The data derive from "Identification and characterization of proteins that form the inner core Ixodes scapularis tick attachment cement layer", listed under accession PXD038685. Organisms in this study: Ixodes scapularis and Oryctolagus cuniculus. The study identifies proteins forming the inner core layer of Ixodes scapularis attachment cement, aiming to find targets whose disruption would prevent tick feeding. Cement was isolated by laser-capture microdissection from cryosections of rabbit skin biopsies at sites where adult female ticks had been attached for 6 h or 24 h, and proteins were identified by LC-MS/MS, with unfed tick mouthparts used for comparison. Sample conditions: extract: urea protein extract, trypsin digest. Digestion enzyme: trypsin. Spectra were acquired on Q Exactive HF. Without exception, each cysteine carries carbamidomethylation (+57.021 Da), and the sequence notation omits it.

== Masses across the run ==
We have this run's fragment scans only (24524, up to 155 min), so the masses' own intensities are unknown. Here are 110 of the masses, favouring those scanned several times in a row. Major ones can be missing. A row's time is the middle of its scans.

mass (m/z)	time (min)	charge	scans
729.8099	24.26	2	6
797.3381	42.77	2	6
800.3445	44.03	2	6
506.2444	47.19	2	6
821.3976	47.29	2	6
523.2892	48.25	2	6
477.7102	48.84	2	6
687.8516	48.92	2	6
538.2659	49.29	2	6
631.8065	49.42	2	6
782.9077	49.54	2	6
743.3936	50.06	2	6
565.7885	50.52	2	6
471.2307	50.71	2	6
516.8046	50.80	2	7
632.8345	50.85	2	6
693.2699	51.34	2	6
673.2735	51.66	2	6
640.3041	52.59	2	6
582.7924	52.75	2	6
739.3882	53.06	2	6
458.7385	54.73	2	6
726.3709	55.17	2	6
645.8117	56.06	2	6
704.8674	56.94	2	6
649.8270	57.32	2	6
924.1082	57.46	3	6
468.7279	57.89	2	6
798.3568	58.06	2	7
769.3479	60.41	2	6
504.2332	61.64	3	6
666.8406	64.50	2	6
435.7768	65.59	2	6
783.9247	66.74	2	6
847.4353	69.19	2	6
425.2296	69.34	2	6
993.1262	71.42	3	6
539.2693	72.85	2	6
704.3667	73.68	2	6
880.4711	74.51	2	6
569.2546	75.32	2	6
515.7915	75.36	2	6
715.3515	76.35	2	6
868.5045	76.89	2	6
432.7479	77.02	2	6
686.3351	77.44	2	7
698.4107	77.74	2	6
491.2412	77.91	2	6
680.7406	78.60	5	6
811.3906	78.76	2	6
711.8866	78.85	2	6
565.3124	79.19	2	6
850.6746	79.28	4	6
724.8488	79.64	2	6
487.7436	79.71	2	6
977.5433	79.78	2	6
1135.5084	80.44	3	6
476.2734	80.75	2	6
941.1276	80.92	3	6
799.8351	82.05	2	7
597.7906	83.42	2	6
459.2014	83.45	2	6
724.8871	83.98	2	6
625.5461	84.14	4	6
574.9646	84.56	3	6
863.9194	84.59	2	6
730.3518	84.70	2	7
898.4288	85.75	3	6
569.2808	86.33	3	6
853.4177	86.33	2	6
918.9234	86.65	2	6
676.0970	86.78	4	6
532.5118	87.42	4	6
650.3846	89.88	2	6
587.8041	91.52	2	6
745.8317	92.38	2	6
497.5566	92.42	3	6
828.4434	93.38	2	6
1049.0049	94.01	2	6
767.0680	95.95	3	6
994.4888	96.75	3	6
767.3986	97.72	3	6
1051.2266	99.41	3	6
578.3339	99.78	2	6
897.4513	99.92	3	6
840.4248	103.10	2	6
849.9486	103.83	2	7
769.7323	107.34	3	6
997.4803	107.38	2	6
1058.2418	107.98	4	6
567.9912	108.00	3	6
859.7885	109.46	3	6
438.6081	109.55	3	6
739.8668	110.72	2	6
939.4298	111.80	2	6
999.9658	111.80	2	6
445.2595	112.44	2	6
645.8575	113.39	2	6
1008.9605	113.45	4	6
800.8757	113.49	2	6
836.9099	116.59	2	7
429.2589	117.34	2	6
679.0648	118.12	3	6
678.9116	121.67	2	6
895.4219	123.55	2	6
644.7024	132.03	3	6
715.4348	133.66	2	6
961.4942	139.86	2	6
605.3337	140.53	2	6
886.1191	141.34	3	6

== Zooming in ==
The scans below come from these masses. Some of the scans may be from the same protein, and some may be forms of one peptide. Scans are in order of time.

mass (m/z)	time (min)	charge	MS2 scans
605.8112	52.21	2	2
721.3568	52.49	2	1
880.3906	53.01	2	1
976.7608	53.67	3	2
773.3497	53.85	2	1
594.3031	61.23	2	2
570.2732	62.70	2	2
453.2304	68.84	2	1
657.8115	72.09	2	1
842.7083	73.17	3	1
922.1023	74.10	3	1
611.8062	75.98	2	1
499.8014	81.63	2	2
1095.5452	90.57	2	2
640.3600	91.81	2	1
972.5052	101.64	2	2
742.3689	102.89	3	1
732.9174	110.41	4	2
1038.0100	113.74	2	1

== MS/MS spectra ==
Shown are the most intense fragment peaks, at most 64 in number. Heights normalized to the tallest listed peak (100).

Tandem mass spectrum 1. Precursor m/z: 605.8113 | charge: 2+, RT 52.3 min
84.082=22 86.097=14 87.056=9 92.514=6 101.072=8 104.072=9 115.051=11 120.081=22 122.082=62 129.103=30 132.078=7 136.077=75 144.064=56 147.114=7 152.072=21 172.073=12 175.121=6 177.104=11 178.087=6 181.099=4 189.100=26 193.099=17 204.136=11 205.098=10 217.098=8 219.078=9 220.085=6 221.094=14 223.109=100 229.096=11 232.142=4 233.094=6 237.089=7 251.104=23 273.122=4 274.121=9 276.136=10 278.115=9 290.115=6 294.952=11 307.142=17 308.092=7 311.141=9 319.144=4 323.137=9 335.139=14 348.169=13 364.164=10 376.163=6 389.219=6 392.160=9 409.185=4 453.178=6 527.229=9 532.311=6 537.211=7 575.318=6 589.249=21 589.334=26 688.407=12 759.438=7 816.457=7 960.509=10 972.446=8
Fragment assignments: 147.11 is y1; 204.14 is y2; 532.31 is y6; 589.33 is y7; 688.41 is y8; 759.44 is y9; 816.46 is y10; 960.51 is y12; 251.10 is b2; 129.10 is y1-18; 233.09 is b2-18; 290.12 is b3-18; 223.11 is a2; 273.12 is internal GSGA; 84.08 is immonium K-17; 86.10 is immonium L/I; 136.08 is immonium Y
Best candidate: SYGSGAVGGASLGK, near certain, 99%
From: Putative secreted protein (A0A4D5RVE2)

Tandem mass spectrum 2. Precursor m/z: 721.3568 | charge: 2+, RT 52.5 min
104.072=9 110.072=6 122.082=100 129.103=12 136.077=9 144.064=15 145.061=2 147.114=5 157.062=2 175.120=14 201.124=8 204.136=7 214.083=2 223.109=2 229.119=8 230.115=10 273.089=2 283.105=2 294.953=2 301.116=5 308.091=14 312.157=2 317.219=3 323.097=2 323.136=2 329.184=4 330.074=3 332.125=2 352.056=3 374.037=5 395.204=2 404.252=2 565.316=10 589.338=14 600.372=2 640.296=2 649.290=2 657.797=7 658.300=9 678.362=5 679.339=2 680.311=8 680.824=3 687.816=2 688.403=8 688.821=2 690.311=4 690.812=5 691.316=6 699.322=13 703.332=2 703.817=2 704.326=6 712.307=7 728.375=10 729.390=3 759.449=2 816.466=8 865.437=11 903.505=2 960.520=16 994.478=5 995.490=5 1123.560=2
Relative to scan 1, the neutral mass is about 231.09 Da heavier. Recurring here: scan 1's y1, y2, y7, y8, y9, y10 and y12.
Fragment assignments: 147.11 is y1; 204.14 is y2; 317.22 is y3; 404.25 is y4; 589.34 is y7; 688.40 is y8; 759.45 is y9; 816.47 is y10; 903.51 is y11; 960.52 is y12; 1123.56 is y13; 145.06 is b2; 129.10 is y1-18; 214.08 is b3-18; 301.12 is b4-18; 136.08 is immonium Y
Best candidate: GSSSYGSGAVGGASLGK, near certain, 99%
From: Putative secreted protein (A0A4D5RVE2)

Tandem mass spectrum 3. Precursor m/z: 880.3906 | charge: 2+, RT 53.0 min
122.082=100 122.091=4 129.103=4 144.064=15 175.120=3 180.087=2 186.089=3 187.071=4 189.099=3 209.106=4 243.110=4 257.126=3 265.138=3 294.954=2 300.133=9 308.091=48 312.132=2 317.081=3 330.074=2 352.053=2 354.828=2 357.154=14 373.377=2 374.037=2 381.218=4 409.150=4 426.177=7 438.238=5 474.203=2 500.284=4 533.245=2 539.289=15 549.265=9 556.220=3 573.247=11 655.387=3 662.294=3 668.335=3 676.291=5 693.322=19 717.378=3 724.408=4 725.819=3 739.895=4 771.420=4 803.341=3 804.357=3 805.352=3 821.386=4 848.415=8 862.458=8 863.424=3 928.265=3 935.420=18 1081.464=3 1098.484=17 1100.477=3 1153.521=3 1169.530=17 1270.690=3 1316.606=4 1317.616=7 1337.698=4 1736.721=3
Fragment assignments: 549.27 is y5; 693.32 is y7; 821.39 is y8; 935.42 is y9; 1098.48 is y10; 1169.53 is y11; 1316.61 is y12; 300.13 is b3; 357.15 is b4; 662.29 is b7; 129.10 is y1-18; 676.29 is y7-17; 804.36 is y8-17; 1081.46 is y10-17; 426.18 is b5-18; 573.25 is b6-18; 243.11 is internal GQG
Best candidate: [+43.0058]-AGQGSFAYNQGSSSNNK, very likely, 85%
From: Putative secreted protein (A0A4D5RVE2)

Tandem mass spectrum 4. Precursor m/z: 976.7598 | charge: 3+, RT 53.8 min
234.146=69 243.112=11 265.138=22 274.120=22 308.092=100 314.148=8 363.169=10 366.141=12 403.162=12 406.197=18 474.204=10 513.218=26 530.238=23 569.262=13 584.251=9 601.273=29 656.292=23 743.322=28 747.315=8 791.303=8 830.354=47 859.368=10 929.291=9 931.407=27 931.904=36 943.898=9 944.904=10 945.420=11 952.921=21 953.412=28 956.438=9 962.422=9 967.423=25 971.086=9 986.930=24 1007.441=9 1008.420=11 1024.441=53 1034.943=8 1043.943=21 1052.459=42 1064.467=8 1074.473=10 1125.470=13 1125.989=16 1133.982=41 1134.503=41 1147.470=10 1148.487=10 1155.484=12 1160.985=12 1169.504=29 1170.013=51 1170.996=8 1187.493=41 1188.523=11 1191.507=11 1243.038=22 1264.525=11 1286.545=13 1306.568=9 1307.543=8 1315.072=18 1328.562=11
Fragment assignments: nothing assigned
Best candidate: no reliable match

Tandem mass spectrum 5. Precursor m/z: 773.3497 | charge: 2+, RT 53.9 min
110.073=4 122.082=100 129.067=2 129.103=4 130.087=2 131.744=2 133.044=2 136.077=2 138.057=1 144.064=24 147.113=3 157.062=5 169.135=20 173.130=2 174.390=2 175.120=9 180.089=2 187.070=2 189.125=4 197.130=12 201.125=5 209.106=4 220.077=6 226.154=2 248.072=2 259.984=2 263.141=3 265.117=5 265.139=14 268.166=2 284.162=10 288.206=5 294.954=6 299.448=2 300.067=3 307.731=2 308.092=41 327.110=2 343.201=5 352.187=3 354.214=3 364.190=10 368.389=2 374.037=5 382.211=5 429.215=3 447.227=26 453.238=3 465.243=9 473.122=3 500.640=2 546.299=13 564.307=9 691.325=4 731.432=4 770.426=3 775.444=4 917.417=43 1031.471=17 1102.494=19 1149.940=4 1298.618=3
Fragment assignments: 175.12 is y1; 288.21 is y2; 691.33 is y5; 917.42 is y7; 1031.47 is y8; 1102.49 is y9; 1298.62 is y11; 248.07 is b2; 327.11 is b3-18; 133.04 is a1; 220.08 is a2; 268.17 is internal PVA; 284.16 is internal SPV; 382.21 is internal PVAN
Best candidate: CSPVANPENCEIR, near certain, 99%
From: Secreted protein, putative (8051778, B7PLB9)

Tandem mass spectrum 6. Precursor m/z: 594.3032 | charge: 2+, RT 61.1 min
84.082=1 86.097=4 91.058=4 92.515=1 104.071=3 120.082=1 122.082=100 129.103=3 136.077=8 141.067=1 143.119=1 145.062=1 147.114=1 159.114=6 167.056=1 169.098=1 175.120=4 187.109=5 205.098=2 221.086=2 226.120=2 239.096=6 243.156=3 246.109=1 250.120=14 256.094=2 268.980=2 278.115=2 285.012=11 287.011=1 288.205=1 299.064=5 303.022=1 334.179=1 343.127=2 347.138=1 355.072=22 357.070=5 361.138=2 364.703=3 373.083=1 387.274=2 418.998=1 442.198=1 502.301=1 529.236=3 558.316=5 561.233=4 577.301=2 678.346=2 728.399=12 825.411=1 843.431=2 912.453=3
Fragment assignments: 175.12 is y1; 288.21 is y2; 387.27 is y3; 502.30 is y4; 728.40 is y6; 364.70 is y6^2+; 843.43 is y7; 187.11 is b2; 825.41 is y7-18; 169.10 is b2-18; 226.12 is b3-18; 442.20 is b5-18; 159.11 is a2; 86.10 is immonium L/I
Best candidate: VSGTDPEDVIR, near certain, 99%
From: Putative myosin regulatory light chain (A0A4D5RPT3)

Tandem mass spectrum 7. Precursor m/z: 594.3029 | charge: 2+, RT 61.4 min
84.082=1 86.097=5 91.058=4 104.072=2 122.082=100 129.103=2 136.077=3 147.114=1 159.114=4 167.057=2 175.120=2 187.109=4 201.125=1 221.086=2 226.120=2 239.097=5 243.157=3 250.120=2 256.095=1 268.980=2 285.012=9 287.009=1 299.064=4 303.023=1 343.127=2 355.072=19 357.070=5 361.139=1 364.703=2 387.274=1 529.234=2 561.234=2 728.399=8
Same precursor as scan 6 and at about the same time. The peaks in common include scan 6's b2, y1, y3, y6 and y6^2+.
Fragment assignments: 175.12 is y1; 387.27 is y3; 728.40 is y6; 364.70 is y6^2+; 187.11 is b2; 226.12 is b3-18; 159.11 is a2; 86.10 is immonium L/I
Best candidate: VSGTDPEDVIR, very likely, 90%
From: Putative myosin regulatory light chain (A0A4D5RPT3)

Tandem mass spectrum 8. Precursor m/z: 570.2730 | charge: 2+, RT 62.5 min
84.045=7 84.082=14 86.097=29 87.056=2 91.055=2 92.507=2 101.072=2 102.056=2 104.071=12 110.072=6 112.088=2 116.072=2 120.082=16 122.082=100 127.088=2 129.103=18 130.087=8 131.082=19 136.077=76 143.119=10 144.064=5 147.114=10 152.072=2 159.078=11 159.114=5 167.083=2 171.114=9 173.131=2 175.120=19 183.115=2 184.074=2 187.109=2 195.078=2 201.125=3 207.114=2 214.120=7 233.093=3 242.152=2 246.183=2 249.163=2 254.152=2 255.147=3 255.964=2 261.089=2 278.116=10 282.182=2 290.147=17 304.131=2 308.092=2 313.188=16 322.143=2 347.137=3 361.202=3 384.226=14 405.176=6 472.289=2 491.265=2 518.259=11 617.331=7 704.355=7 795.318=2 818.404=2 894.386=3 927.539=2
Fragment assignments: 175.12 is y1; 290.15 is y2; 405.18 is y3; 518.26 is y4; 617.33 is y5; 704.36 is y6; 818.40 is y7; 159.08 is b2; 322.14 is b3; 304.13 is b3-18; 131.08 is a2; 86.10 is immonium L/I; 87.06 is immonium N; 112.09 is immonium R-17; 136.08 is immonium Y
Best candidate: SAYNSVLDDR, near certain, 99%
From: Coactosin-like protein (IscW_ISCW023736, B7QLQ8)

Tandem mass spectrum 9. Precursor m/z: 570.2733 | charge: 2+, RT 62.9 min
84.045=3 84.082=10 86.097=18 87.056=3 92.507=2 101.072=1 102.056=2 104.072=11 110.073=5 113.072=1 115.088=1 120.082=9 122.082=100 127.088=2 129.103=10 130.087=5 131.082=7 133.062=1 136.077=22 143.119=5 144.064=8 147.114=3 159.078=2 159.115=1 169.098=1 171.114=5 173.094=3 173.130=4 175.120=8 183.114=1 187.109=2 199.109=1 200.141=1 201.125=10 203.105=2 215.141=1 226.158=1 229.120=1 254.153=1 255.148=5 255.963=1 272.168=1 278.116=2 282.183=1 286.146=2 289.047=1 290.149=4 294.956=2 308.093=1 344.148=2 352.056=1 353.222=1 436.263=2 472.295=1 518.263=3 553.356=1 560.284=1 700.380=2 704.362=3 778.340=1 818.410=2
Same precursor as scan 8 and at about the same time. Recurring here: scan 8's b2, y1, y2, y4, y6 and y7.
Fragment assignments: 175.12 is y1; 290.15 is y2; 518.26 is y4; 704.36 is y6; 818.41 is y7; 159.08 is b2; 131.08 is a2; 344.15 is internal LDD; 86.10 is immonium L/I; 87.06 is immonium N; 136.08 is immonium Y
Best candidate: SAYNSVLDDR, near certain, 99%
From: Coactosin-like protein (IscW_ISCW023736, B7QLQ8)

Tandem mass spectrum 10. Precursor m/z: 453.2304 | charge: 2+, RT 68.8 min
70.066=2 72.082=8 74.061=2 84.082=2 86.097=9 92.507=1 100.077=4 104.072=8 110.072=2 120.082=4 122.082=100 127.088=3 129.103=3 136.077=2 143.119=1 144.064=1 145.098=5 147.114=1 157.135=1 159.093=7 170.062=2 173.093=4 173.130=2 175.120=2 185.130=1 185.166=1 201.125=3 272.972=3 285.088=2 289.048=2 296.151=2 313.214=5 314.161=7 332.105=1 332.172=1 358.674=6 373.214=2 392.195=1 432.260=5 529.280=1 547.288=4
Fragment assignments: 175.12 is y1; 432.26 is y4; 547.29 is y5; 173.09 is b2; 529.28 is y5-18; 358.67 is y6-17^2+; 145.10 is a2; 74.06 is immonium T; 86.10 is immonium L/I; 159.09 is immonium W
Best candidate: ATWDSLGR, near certain, 98%
From: Putative myosin regulatory light chain (A0A4D5RPT3)

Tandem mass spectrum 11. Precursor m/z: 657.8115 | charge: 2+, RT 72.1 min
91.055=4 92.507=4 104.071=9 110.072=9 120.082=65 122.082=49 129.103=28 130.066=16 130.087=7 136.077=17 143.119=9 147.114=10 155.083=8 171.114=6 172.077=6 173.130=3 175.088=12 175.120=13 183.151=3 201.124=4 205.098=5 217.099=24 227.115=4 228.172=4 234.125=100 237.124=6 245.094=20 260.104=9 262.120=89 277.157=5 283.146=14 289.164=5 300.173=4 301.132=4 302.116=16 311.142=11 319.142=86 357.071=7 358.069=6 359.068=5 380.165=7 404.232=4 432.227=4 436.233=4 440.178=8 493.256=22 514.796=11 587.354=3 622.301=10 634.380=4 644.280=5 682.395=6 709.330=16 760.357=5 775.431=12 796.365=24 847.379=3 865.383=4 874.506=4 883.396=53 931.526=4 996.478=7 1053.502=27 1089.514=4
Fragment assignments: 175.12 is y1; 289.16 is y2; 436.23 is y3; 493.26 is y4; 622.30 is y5; 709.33 is y6; 796.37 is y7; 883.40 is y8; 996.48 is y9; 1053.50 is y10; 262.12 is b2; 319.14 is b3; 432.23 is b4; 865.38 is y8-18; 245.09 is b2-17; 301.13 is b3-18; 302.12 is b3-17; 234.13 is a2; 404.23 is a4; 143.12 is internal GL-28; 171.11 is internal GL; 173.13 is internal LS-28; 201.12 is internal LS; 205.10 is internal FG; 120.08 is immonium F
Best candidate: NFGLSSSEGFNR, near certain, 99%
From: Putative secreted protein (A0A4D5RVE2)

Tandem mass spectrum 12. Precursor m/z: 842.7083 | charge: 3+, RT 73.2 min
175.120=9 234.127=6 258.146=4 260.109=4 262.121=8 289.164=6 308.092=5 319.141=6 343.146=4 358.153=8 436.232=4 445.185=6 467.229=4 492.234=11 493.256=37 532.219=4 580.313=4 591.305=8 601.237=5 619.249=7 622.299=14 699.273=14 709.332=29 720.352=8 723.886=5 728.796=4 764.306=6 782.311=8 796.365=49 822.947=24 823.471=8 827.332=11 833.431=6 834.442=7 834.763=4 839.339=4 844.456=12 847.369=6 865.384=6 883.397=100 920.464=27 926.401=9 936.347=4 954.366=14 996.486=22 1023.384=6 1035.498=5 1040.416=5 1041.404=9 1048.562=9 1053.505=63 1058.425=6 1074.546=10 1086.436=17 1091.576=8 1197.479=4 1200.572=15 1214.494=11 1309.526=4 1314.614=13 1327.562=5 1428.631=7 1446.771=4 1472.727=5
Fragment assignments: nothing assigned
Best candidate: unassigned

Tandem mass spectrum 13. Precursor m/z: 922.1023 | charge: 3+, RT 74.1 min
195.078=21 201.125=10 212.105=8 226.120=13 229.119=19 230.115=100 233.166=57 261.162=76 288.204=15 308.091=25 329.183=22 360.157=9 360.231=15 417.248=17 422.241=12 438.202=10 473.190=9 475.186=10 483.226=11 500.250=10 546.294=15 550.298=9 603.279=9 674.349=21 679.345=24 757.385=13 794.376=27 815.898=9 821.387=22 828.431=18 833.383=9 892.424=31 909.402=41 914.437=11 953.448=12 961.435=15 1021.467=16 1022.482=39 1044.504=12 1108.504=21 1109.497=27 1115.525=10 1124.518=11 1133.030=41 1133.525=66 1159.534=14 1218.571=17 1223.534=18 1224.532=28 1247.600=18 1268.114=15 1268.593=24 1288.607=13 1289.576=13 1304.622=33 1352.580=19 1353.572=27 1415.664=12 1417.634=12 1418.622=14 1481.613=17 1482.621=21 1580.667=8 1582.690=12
Fragment assignments: 422.24 is y3; 550.30 is y4; 679.35 is y5; 794.38 is y6; 909.40 is y7; 1022.48 is y8; 1247.60 is y10; 1304.62 is y11; 953.45 is y16^2+; 1133.03 is y19^2+; 1218.57 is y21^2+; 1268.11 is y22^2+; 230.12 is b2; 329.18 is b3; 500.25 is b5; 1133.53 is y9-17; 1415.66 is y12-17; 1124.52 is y19-17^2+; 212.11 is b2-18; 483.23 is b5-17; 360.16 is internal PFD; 473.19 is internal IDDE; 475.19 is internal PFDD; 603.28 is internal PFDDK
Best candidate: TQVGNPFDDKTEQGPQIDDEQFQK, near certain, 99%
From: Aldehyde dehydrogenase, putative (IscW_ISCW012082, B7QAL5)

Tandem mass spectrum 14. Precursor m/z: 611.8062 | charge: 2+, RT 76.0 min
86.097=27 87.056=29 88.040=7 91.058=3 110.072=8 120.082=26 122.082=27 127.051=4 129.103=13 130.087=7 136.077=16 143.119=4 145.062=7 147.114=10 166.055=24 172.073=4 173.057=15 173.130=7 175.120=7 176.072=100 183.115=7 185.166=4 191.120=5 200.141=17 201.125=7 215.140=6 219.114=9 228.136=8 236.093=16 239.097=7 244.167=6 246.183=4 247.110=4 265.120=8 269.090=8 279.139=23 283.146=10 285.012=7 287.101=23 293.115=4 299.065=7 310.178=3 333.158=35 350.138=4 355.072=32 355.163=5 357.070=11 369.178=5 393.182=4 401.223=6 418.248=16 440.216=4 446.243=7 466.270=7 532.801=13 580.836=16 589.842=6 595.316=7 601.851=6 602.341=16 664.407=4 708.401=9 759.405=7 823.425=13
Fragment assignments: 147.11 is y1; 246.18 is y2; 466.27 is y4; 595.32 is y5; 708.40 is y6; 823.43 is y7; 173.06 is b2; 287.10 is b3; 129.10 is y1-18; 130.09 is y1-17; 269.09 is b3-18; 88.04 is a1; 145.06 is a2; 350.14 is internal EGY; 86.10 is immonium L/I; 87.06 is immonium N; 136.08 is immonium Y
Best candidate: DGNIDIEGYVK, near certain, 99%
From: Putative myosin regulatory light chain (A0A4D5RPT3)

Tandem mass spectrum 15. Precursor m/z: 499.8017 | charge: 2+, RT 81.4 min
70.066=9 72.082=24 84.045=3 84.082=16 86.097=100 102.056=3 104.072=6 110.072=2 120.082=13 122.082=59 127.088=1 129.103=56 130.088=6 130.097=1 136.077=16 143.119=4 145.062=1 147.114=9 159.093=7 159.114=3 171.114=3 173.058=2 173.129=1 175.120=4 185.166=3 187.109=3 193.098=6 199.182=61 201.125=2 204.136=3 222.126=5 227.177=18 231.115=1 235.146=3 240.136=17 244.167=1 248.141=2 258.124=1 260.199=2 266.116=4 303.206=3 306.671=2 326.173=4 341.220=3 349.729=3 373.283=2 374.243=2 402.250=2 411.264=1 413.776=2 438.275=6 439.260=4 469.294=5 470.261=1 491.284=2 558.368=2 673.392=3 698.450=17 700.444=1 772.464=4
Fragment assignments: nothing assigned
Best candidate: none found

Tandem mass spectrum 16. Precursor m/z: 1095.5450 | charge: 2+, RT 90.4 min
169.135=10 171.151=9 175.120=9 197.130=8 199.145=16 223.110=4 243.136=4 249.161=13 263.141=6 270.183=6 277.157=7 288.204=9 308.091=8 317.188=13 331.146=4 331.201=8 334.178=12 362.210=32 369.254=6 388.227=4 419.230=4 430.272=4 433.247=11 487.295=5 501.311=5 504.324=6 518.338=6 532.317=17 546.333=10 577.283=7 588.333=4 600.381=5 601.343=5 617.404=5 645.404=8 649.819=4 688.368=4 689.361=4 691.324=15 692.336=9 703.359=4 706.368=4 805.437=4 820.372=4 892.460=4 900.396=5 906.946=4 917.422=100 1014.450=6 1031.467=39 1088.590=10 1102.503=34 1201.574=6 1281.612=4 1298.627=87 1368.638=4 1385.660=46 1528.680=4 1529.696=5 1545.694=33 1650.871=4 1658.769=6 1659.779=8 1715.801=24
Relative to scan 5, this peptide measures about 644.39 Da heavier. The peaks in common include scan 5's y1, y2, y5, y7, y8, y9 and y11. Shifted by that mass: scan 5's b2 to 892.46 (b8 here).
Fragment assignments: 175.12 is y1; 288.20 is y2; 577.28 is y4; 691.32 is y5; 820.37 is y6; 917.42 is y7; 1031.47 is y8; 1102.50 is y9; 1201.57 is y10; 1298.63 is y11; 649.82 is y11^2+; 1385.66 is y12; 1545.69 is y13; 1658.77 is y14; 1715.80 is y15; 199.15 is b2; 362.21 is b3; 532.32 is b5; 645.40 is b6; 805.44 is b7; 892.46 is b8; 1088.59 is b10; 900.40 is y7-17; 1014.45 is y8-17; 1281.61 is y11-17; 1368.64 is y12-17; 171.15 is a2; 504.32 is a5; 617.40 is a6; 169.14 is internal PV-28; 197.13 is internal PV; 243.14 is internal EI; 249.16 is internal YI-28; 263.14 is internal VY; 277.16 is internal YI; 331.15 is internal GLC; 334.18 is internal YIG; 433.25 is internal VYIG; 1659.78 is y14 isotope
Best candidate: VVYIGLCSPVANPENCEIR, near certain, 99%
From: Secreted protein, putative (8051778, B7PLB9)

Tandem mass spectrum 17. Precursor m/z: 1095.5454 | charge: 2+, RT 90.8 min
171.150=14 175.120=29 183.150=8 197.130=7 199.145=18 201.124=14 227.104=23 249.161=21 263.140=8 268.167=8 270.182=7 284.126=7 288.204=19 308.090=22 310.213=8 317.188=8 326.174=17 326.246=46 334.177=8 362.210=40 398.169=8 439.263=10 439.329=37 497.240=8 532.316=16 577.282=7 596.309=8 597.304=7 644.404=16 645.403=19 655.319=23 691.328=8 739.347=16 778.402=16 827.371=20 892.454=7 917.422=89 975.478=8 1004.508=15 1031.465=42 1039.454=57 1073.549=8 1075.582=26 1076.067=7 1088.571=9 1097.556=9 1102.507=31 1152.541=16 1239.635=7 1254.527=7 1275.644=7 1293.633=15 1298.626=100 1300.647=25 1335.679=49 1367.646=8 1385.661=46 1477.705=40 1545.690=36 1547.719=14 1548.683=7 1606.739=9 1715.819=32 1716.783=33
Same precursor as scan 16 and at about the same time. The peaks in common include scan 16's y5, y7, y8, y9, y11, y12, y13 and y15.
Fragment assignments: 175.12 is y1; 288.20 is y2; 577.28 is y4; 691.33 is y5; 917.42 is y7; 1031.47 is y8; 1102.51 is y9; 1298.63 is y11; 1385.66 is y12; 1545.69 is y13; 1715.82 is y15; 199.15 is b2; 362.21 is b3; 532.32 is b5; 645.40 is b6; 892.45 is b8; 1367.65 is y12-18; 171.15 is a2; 197.13 is internal PV; 227.10 is internal PE; 263.14 is internal VY; 268.17 is internal PVA; 334.18 is internal YIG
Best candidate: VVYIGLCSPVANPENCEIR, near certain, 99%
From: Secreted protein, putative (8051778, B7PLB9)

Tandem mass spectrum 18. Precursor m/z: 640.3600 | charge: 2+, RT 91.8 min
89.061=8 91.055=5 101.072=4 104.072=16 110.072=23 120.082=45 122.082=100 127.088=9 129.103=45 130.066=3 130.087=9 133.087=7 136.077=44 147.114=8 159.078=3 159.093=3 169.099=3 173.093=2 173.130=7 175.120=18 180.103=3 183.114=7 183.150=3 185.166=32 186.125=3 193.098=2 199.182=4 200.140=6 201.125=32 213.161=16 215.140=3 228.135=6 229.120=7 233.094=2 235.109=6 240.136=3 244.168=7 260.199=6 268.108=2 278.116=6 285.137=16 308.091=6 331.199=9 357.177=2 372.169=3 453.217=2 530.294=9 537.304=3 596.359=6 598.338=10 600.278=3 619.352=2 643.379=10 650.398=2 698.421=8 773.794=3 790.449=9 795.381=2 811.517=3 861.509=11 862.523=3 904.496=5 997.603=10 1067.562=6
Fragment assignments: 147.11 is y1; 244.17 is y2; 331.20 is y3; 530.29 is y5; 643.38 is y6; 790.45 is y7; 904.50 is y8; 1067.56 is y9; 213.16 is b2; 129.10 is y1-18; 130.09 is y1-17; 185.17 is a2; 101.07 is immonium Q; 120.08 is immonium F; 136.08 is immonium Y
Best candidate: VLYNFLAQSPK, near certain, 99%
From: Putative sorbin and sh3 domain-containing protein (A0A4D5RBW4)

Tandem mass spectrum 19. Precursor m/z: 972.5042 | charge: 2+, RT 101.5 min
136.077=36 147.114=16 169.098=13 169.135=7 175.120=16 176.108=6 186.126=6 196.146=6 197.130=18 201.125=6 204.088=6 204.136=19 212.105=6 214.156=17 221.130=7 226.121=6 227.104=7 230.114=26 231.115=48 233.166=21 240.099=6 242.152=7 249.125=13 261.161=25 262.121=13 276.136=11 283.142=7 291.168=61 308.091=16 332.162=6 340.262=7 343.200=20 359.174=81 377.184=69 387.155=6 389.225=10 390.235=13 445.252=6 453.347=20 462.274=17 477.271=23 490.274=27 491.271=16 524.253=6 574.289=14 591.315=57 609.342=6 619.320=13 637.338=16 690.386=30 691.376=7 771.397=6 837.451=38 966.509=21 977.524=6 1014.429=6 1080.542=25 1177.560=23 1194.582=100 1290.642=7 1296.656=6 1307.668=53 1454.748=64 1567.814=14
Fragment assignments: 147.11 is y1; 204.14 is y2; 291.17 is y3; 390.24 is y4; 477.27 is y5; 591.32 is y6; 690.39 is y7; 837.45 is y8; 1080.54 is y10; 1194.58 is y11; 1307.67 is y12; 1454.75 is y13; 1567.81 is y14; 249.13 is b2; 377.18 is b3; 490.27 is b4; 637.34 is b5; 186.13 is y2-18; 574.29 is y6-17; 1177.56 is y11-17; 1290.64 is y12-17; 231.12 is b2-18; 359.17 is b3-18; 221.13 is a2; 462.27 is a4; 609.34 is a5; 212.11 is internal TQ-18; 214.16 is internal QI-28; 230.11 is internal TQ; 233.17 is internal IF-28; 242.15 is internal QI; 261.16 is internal IF; 343.20 is internal TQI
Best candidate: FTQIFINNEFVNSVSGK, near certain, 99%
From: Aldehyde dehydrogenase, putative (IscW_ISCW012082, B7QAL5)

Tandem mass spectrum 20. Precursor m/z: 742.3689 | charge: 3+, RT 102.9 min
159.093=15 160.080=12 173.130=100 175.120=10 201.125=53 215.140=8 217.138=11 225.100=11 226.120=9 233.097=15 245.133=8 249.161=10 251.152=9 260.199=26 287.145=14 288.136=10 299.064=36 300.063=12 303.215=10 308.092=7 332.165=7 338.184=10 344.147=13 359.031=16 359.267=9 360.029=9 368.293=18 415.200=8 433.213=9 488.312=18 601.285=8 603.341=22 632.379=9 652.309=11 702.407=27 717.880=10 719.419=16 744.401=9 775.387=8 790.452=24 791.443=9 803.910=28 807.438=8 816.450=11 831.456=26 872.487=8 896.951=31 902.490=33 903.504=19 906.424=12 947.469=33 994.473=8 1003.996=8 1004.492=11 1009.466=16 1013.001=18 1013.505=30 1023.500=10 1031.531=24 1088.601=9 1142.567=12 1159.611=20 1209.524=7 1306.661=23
Fragment assignments: 260.20 is y2; 359.27 is y3; 488.31 is y4; 603.34 is y5; 702.41 is y6; 831.46 is y7; 902.49 is y8; 1031.53 is y9; 1159.61 is y10; 1306.66 is y11; 717.88 is y12^2+; 775.39 is y13^2+; 803.91 is y14^2+; 896.95 is y15^2+; 947.47 is y16^2+; 1013.00 is y17^2+; 201.13 is b2; 332.17 is b3; 433.21 is b4; 1013.51 is y9-18; 1142.57 is y10-17; 1004.00 is y17-18^2+; 1004.49 is y17-17^2+; 415.20 is b4-18; 601.29 is b5-18; 173.13 is a2; 217.14 is internal LM-28; 233.10 is internal MT; 245.13 is internal LM; 288.14 is internal TW; 344.15 is internal EVD; 159.09 is immonium W
Best candidate: SLMTWGDKFQEAEVDEVLK, near certain, 99%
From: Putative myosin regulatory light chain (A0A4D5RPT3)

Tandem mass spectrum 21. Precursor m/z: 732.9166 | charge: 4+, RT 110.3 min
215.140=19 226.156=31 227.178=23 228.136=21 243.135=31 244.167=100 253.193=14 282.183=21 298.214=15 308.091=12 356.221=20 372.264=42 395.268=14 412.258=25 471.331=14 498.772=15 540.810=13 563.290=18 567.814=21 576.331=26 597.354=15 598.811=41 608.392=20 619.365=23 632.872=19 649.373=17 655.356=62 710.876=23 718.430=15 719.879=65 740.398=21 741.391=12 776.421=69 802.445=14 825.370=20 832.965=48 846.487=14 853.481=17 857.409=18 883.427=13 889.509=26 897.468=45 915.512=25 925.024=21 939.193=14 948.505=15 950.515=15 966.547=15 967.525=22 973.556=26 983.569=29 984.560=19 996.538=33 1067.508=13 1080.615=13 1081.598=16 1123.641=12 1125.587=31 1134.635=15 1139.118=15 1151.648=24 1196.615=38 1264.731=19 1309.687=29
Fragment assignments: 244.17 is y2; 372.26 is y3; 471.33 is y4; 608.39 is y5; 897.47 is y7; 996.54 is y8; 498.77 is y8^2+; 1125.59 is y9; 563.29 is y9^2+; 1196.62 is y10; 598.81 is y10^2+; 655.36 is y11^2+; 719.88 is y12^2+; 776.42 is y13^2+; 832.97 is y14^2+; 889.51 is y15^2+; 925.02 is y16^2+; 973.56 is y17^2+; 649.37 is y17^3+; 915.51 is y24^3+; 939.19 is y25^3+; 298.21 is b3; 412.26 is b4; 983.57 is b9; 1080.62 is b10; 540.81 is b10^2+; 1151.65 is b11; 576.33 is b11^2+; 1264.73 is b12; 632.87 is b12^2+; 226.16 is y2-18; 710.88 is y12-18^2+; 1134.64 is b11-17; 567.81 is b11-17^2+; 215.14 is internal LE-28; 227.18 is internal LL; 228.14 is internal LN; 243.14 is internal LE; 282.18 is internal PAL; 356.22 is internal LLE; 395.27 is internal PALL
Best candidate: LALNLKENSPALLLELAEVCEHVKPK, likely, 75%

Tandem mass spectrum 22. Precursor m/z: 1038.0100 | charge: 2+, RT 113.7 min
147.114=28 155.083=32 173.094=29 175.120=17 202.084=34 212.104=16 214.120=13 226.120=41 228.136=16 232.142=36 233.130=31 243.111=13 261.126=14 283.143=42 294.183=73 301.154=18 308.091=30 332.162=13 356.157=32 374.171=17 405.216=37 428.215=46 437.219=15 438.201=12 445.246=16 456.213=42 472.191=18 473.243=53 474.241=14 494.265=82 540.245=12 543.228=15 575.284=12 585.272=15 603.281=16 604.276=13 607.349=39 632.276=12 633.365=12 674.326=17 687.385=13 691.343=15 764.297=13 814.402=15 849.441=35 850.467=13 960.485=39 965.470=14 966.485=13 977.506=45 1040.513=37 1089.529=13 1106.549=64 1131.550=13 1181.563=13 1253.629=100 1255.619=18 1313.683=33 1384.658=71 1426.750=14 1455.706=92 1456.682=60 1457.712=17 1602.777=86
Fragment assignments: 147.11 is y1; 294.18 is y2; 494.27 is y4; 607.35 is y5; 849.44 is y7; 977.51 is y8; 1106.55 is y9; 1253.63 is y10; 1384.66 is y11; 1455.71 is y12; 1602.78 is y13; 173.09 is b2; 374.17 is b4; 473.24 is b5; 691.34 is b7; 405.22 is y3-18; 960.49 is y8-17; 1089.53 is y9-17; 155.08 is b2-18; 356.16 is b4-18; 456.21 is b5-17; 603.28 is b6-17; 674.33 is b7-17; 445.25 is a5; 202.08 is internal SN; 214.12 is internal NV; 243.11 is internal QN; 283.14 is internal SNV-18; 301.15 is internal SNV
Best candidate: ATSNVFAMFEQNQIAEFK, near certain, 99%
From: Putative myosin regulatory light chain (A0A4D5RPT3)

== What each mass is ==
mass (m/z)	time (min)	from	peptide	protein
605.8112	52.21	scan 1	SYGSGAVGGASLGK	Putative secreted protein (A0A4D5RVE2)
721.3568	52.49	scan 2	GSSSYGSGAVGGASLGK	Putative secreted protein (A0A4D5RVE2)
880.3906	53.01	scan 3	[+43.0058]-AGQGSFAYNQGSSSNNK	Putative secreted protein (A0A4D5RVE2)
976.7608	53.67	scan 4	unassigned	-
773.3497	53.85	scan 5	CSPVANPENCEIR	Secreted protein, putative (B7PLB9)
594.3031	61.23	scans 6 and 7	VSGTDPEDVIR	Putative myosin regulatory light chain (A0A4D5RPT3)
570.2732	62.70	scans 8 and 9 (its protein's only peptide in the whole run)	SAYNSVLDDR	Coactosin-like protein (B7QLQ8) (rests on one peptide)
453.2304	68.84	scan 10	ATWDSLGR	Putative myosin regulatory light chain (A0A4D5RPT3)
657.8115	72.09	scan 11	NFGLSSSEGFNR	Putative secreted protein (A0A4D5RVE2)
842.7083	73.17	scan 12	unassigned	-
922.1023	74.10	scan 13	TQVGNPFDDKTEQGPQIDDEQFQK	Aldehyde dehydrogenase, putative (B7QAL5)
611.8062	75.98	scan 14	DGNIDIEGYVK	Putative myosin regulatory light chain (A0A4D5RPT3)
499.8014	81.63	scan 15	unassigned	-
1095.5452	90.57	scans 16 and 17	VVYIGLCSPVANPENCEIR	Secreted protein, putative (B7PLB9)
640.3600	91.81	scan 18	VLYNFLAQSPK	Putative sorbin and sh3 domain-containing protein (A0A4D5RBW4)
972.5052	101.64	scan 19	FTQIFINNEFVNSVSGK	Aldehyde dehydrogenase, putative (B7QAL5)
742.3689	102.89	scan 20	SLMTWGDKFQEAEVDEVLK	Putative myosin regulatory light chain (A0A4D5RPT3)
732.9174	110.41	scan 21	LALNLKENSPALLLELAEVCEHVKPK (uncertain)	-
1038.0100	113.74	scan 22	ATSNVFAMFEQNQIAEFK	Putative myosin regulatory light chain (A0A4D5RPT3)

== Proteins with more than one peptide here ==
- Scans 1, 2, 3 and 11: 4 peptides of Putative secreted protein (A0A4D5RVE2). These scans cover residues 75-91, 200-216 and 228-239 of its 270 residues.
- Scans 5, 16 and 17: 2 peptides of Secreted protein, putative (8051778, B7PLB9). These scans cover residues 67-85 of its 103 residues.
- Scans 6, 7, 10, 14, 20 and 22: 5 peptides of Putative myosin regulatory light chain (A0A4D5RPT3). These scans cover residues 35-52, 73-80, 111-121, 143-161 and 168-178 of its 188 residues.
- Scans 13 and 19: 2 peptides of Aldehyde dehydrogenase, putative (IscW_ISCW012082, B7QAL5). These scans cover residues 20-36 and 329-352 of its 500 residues.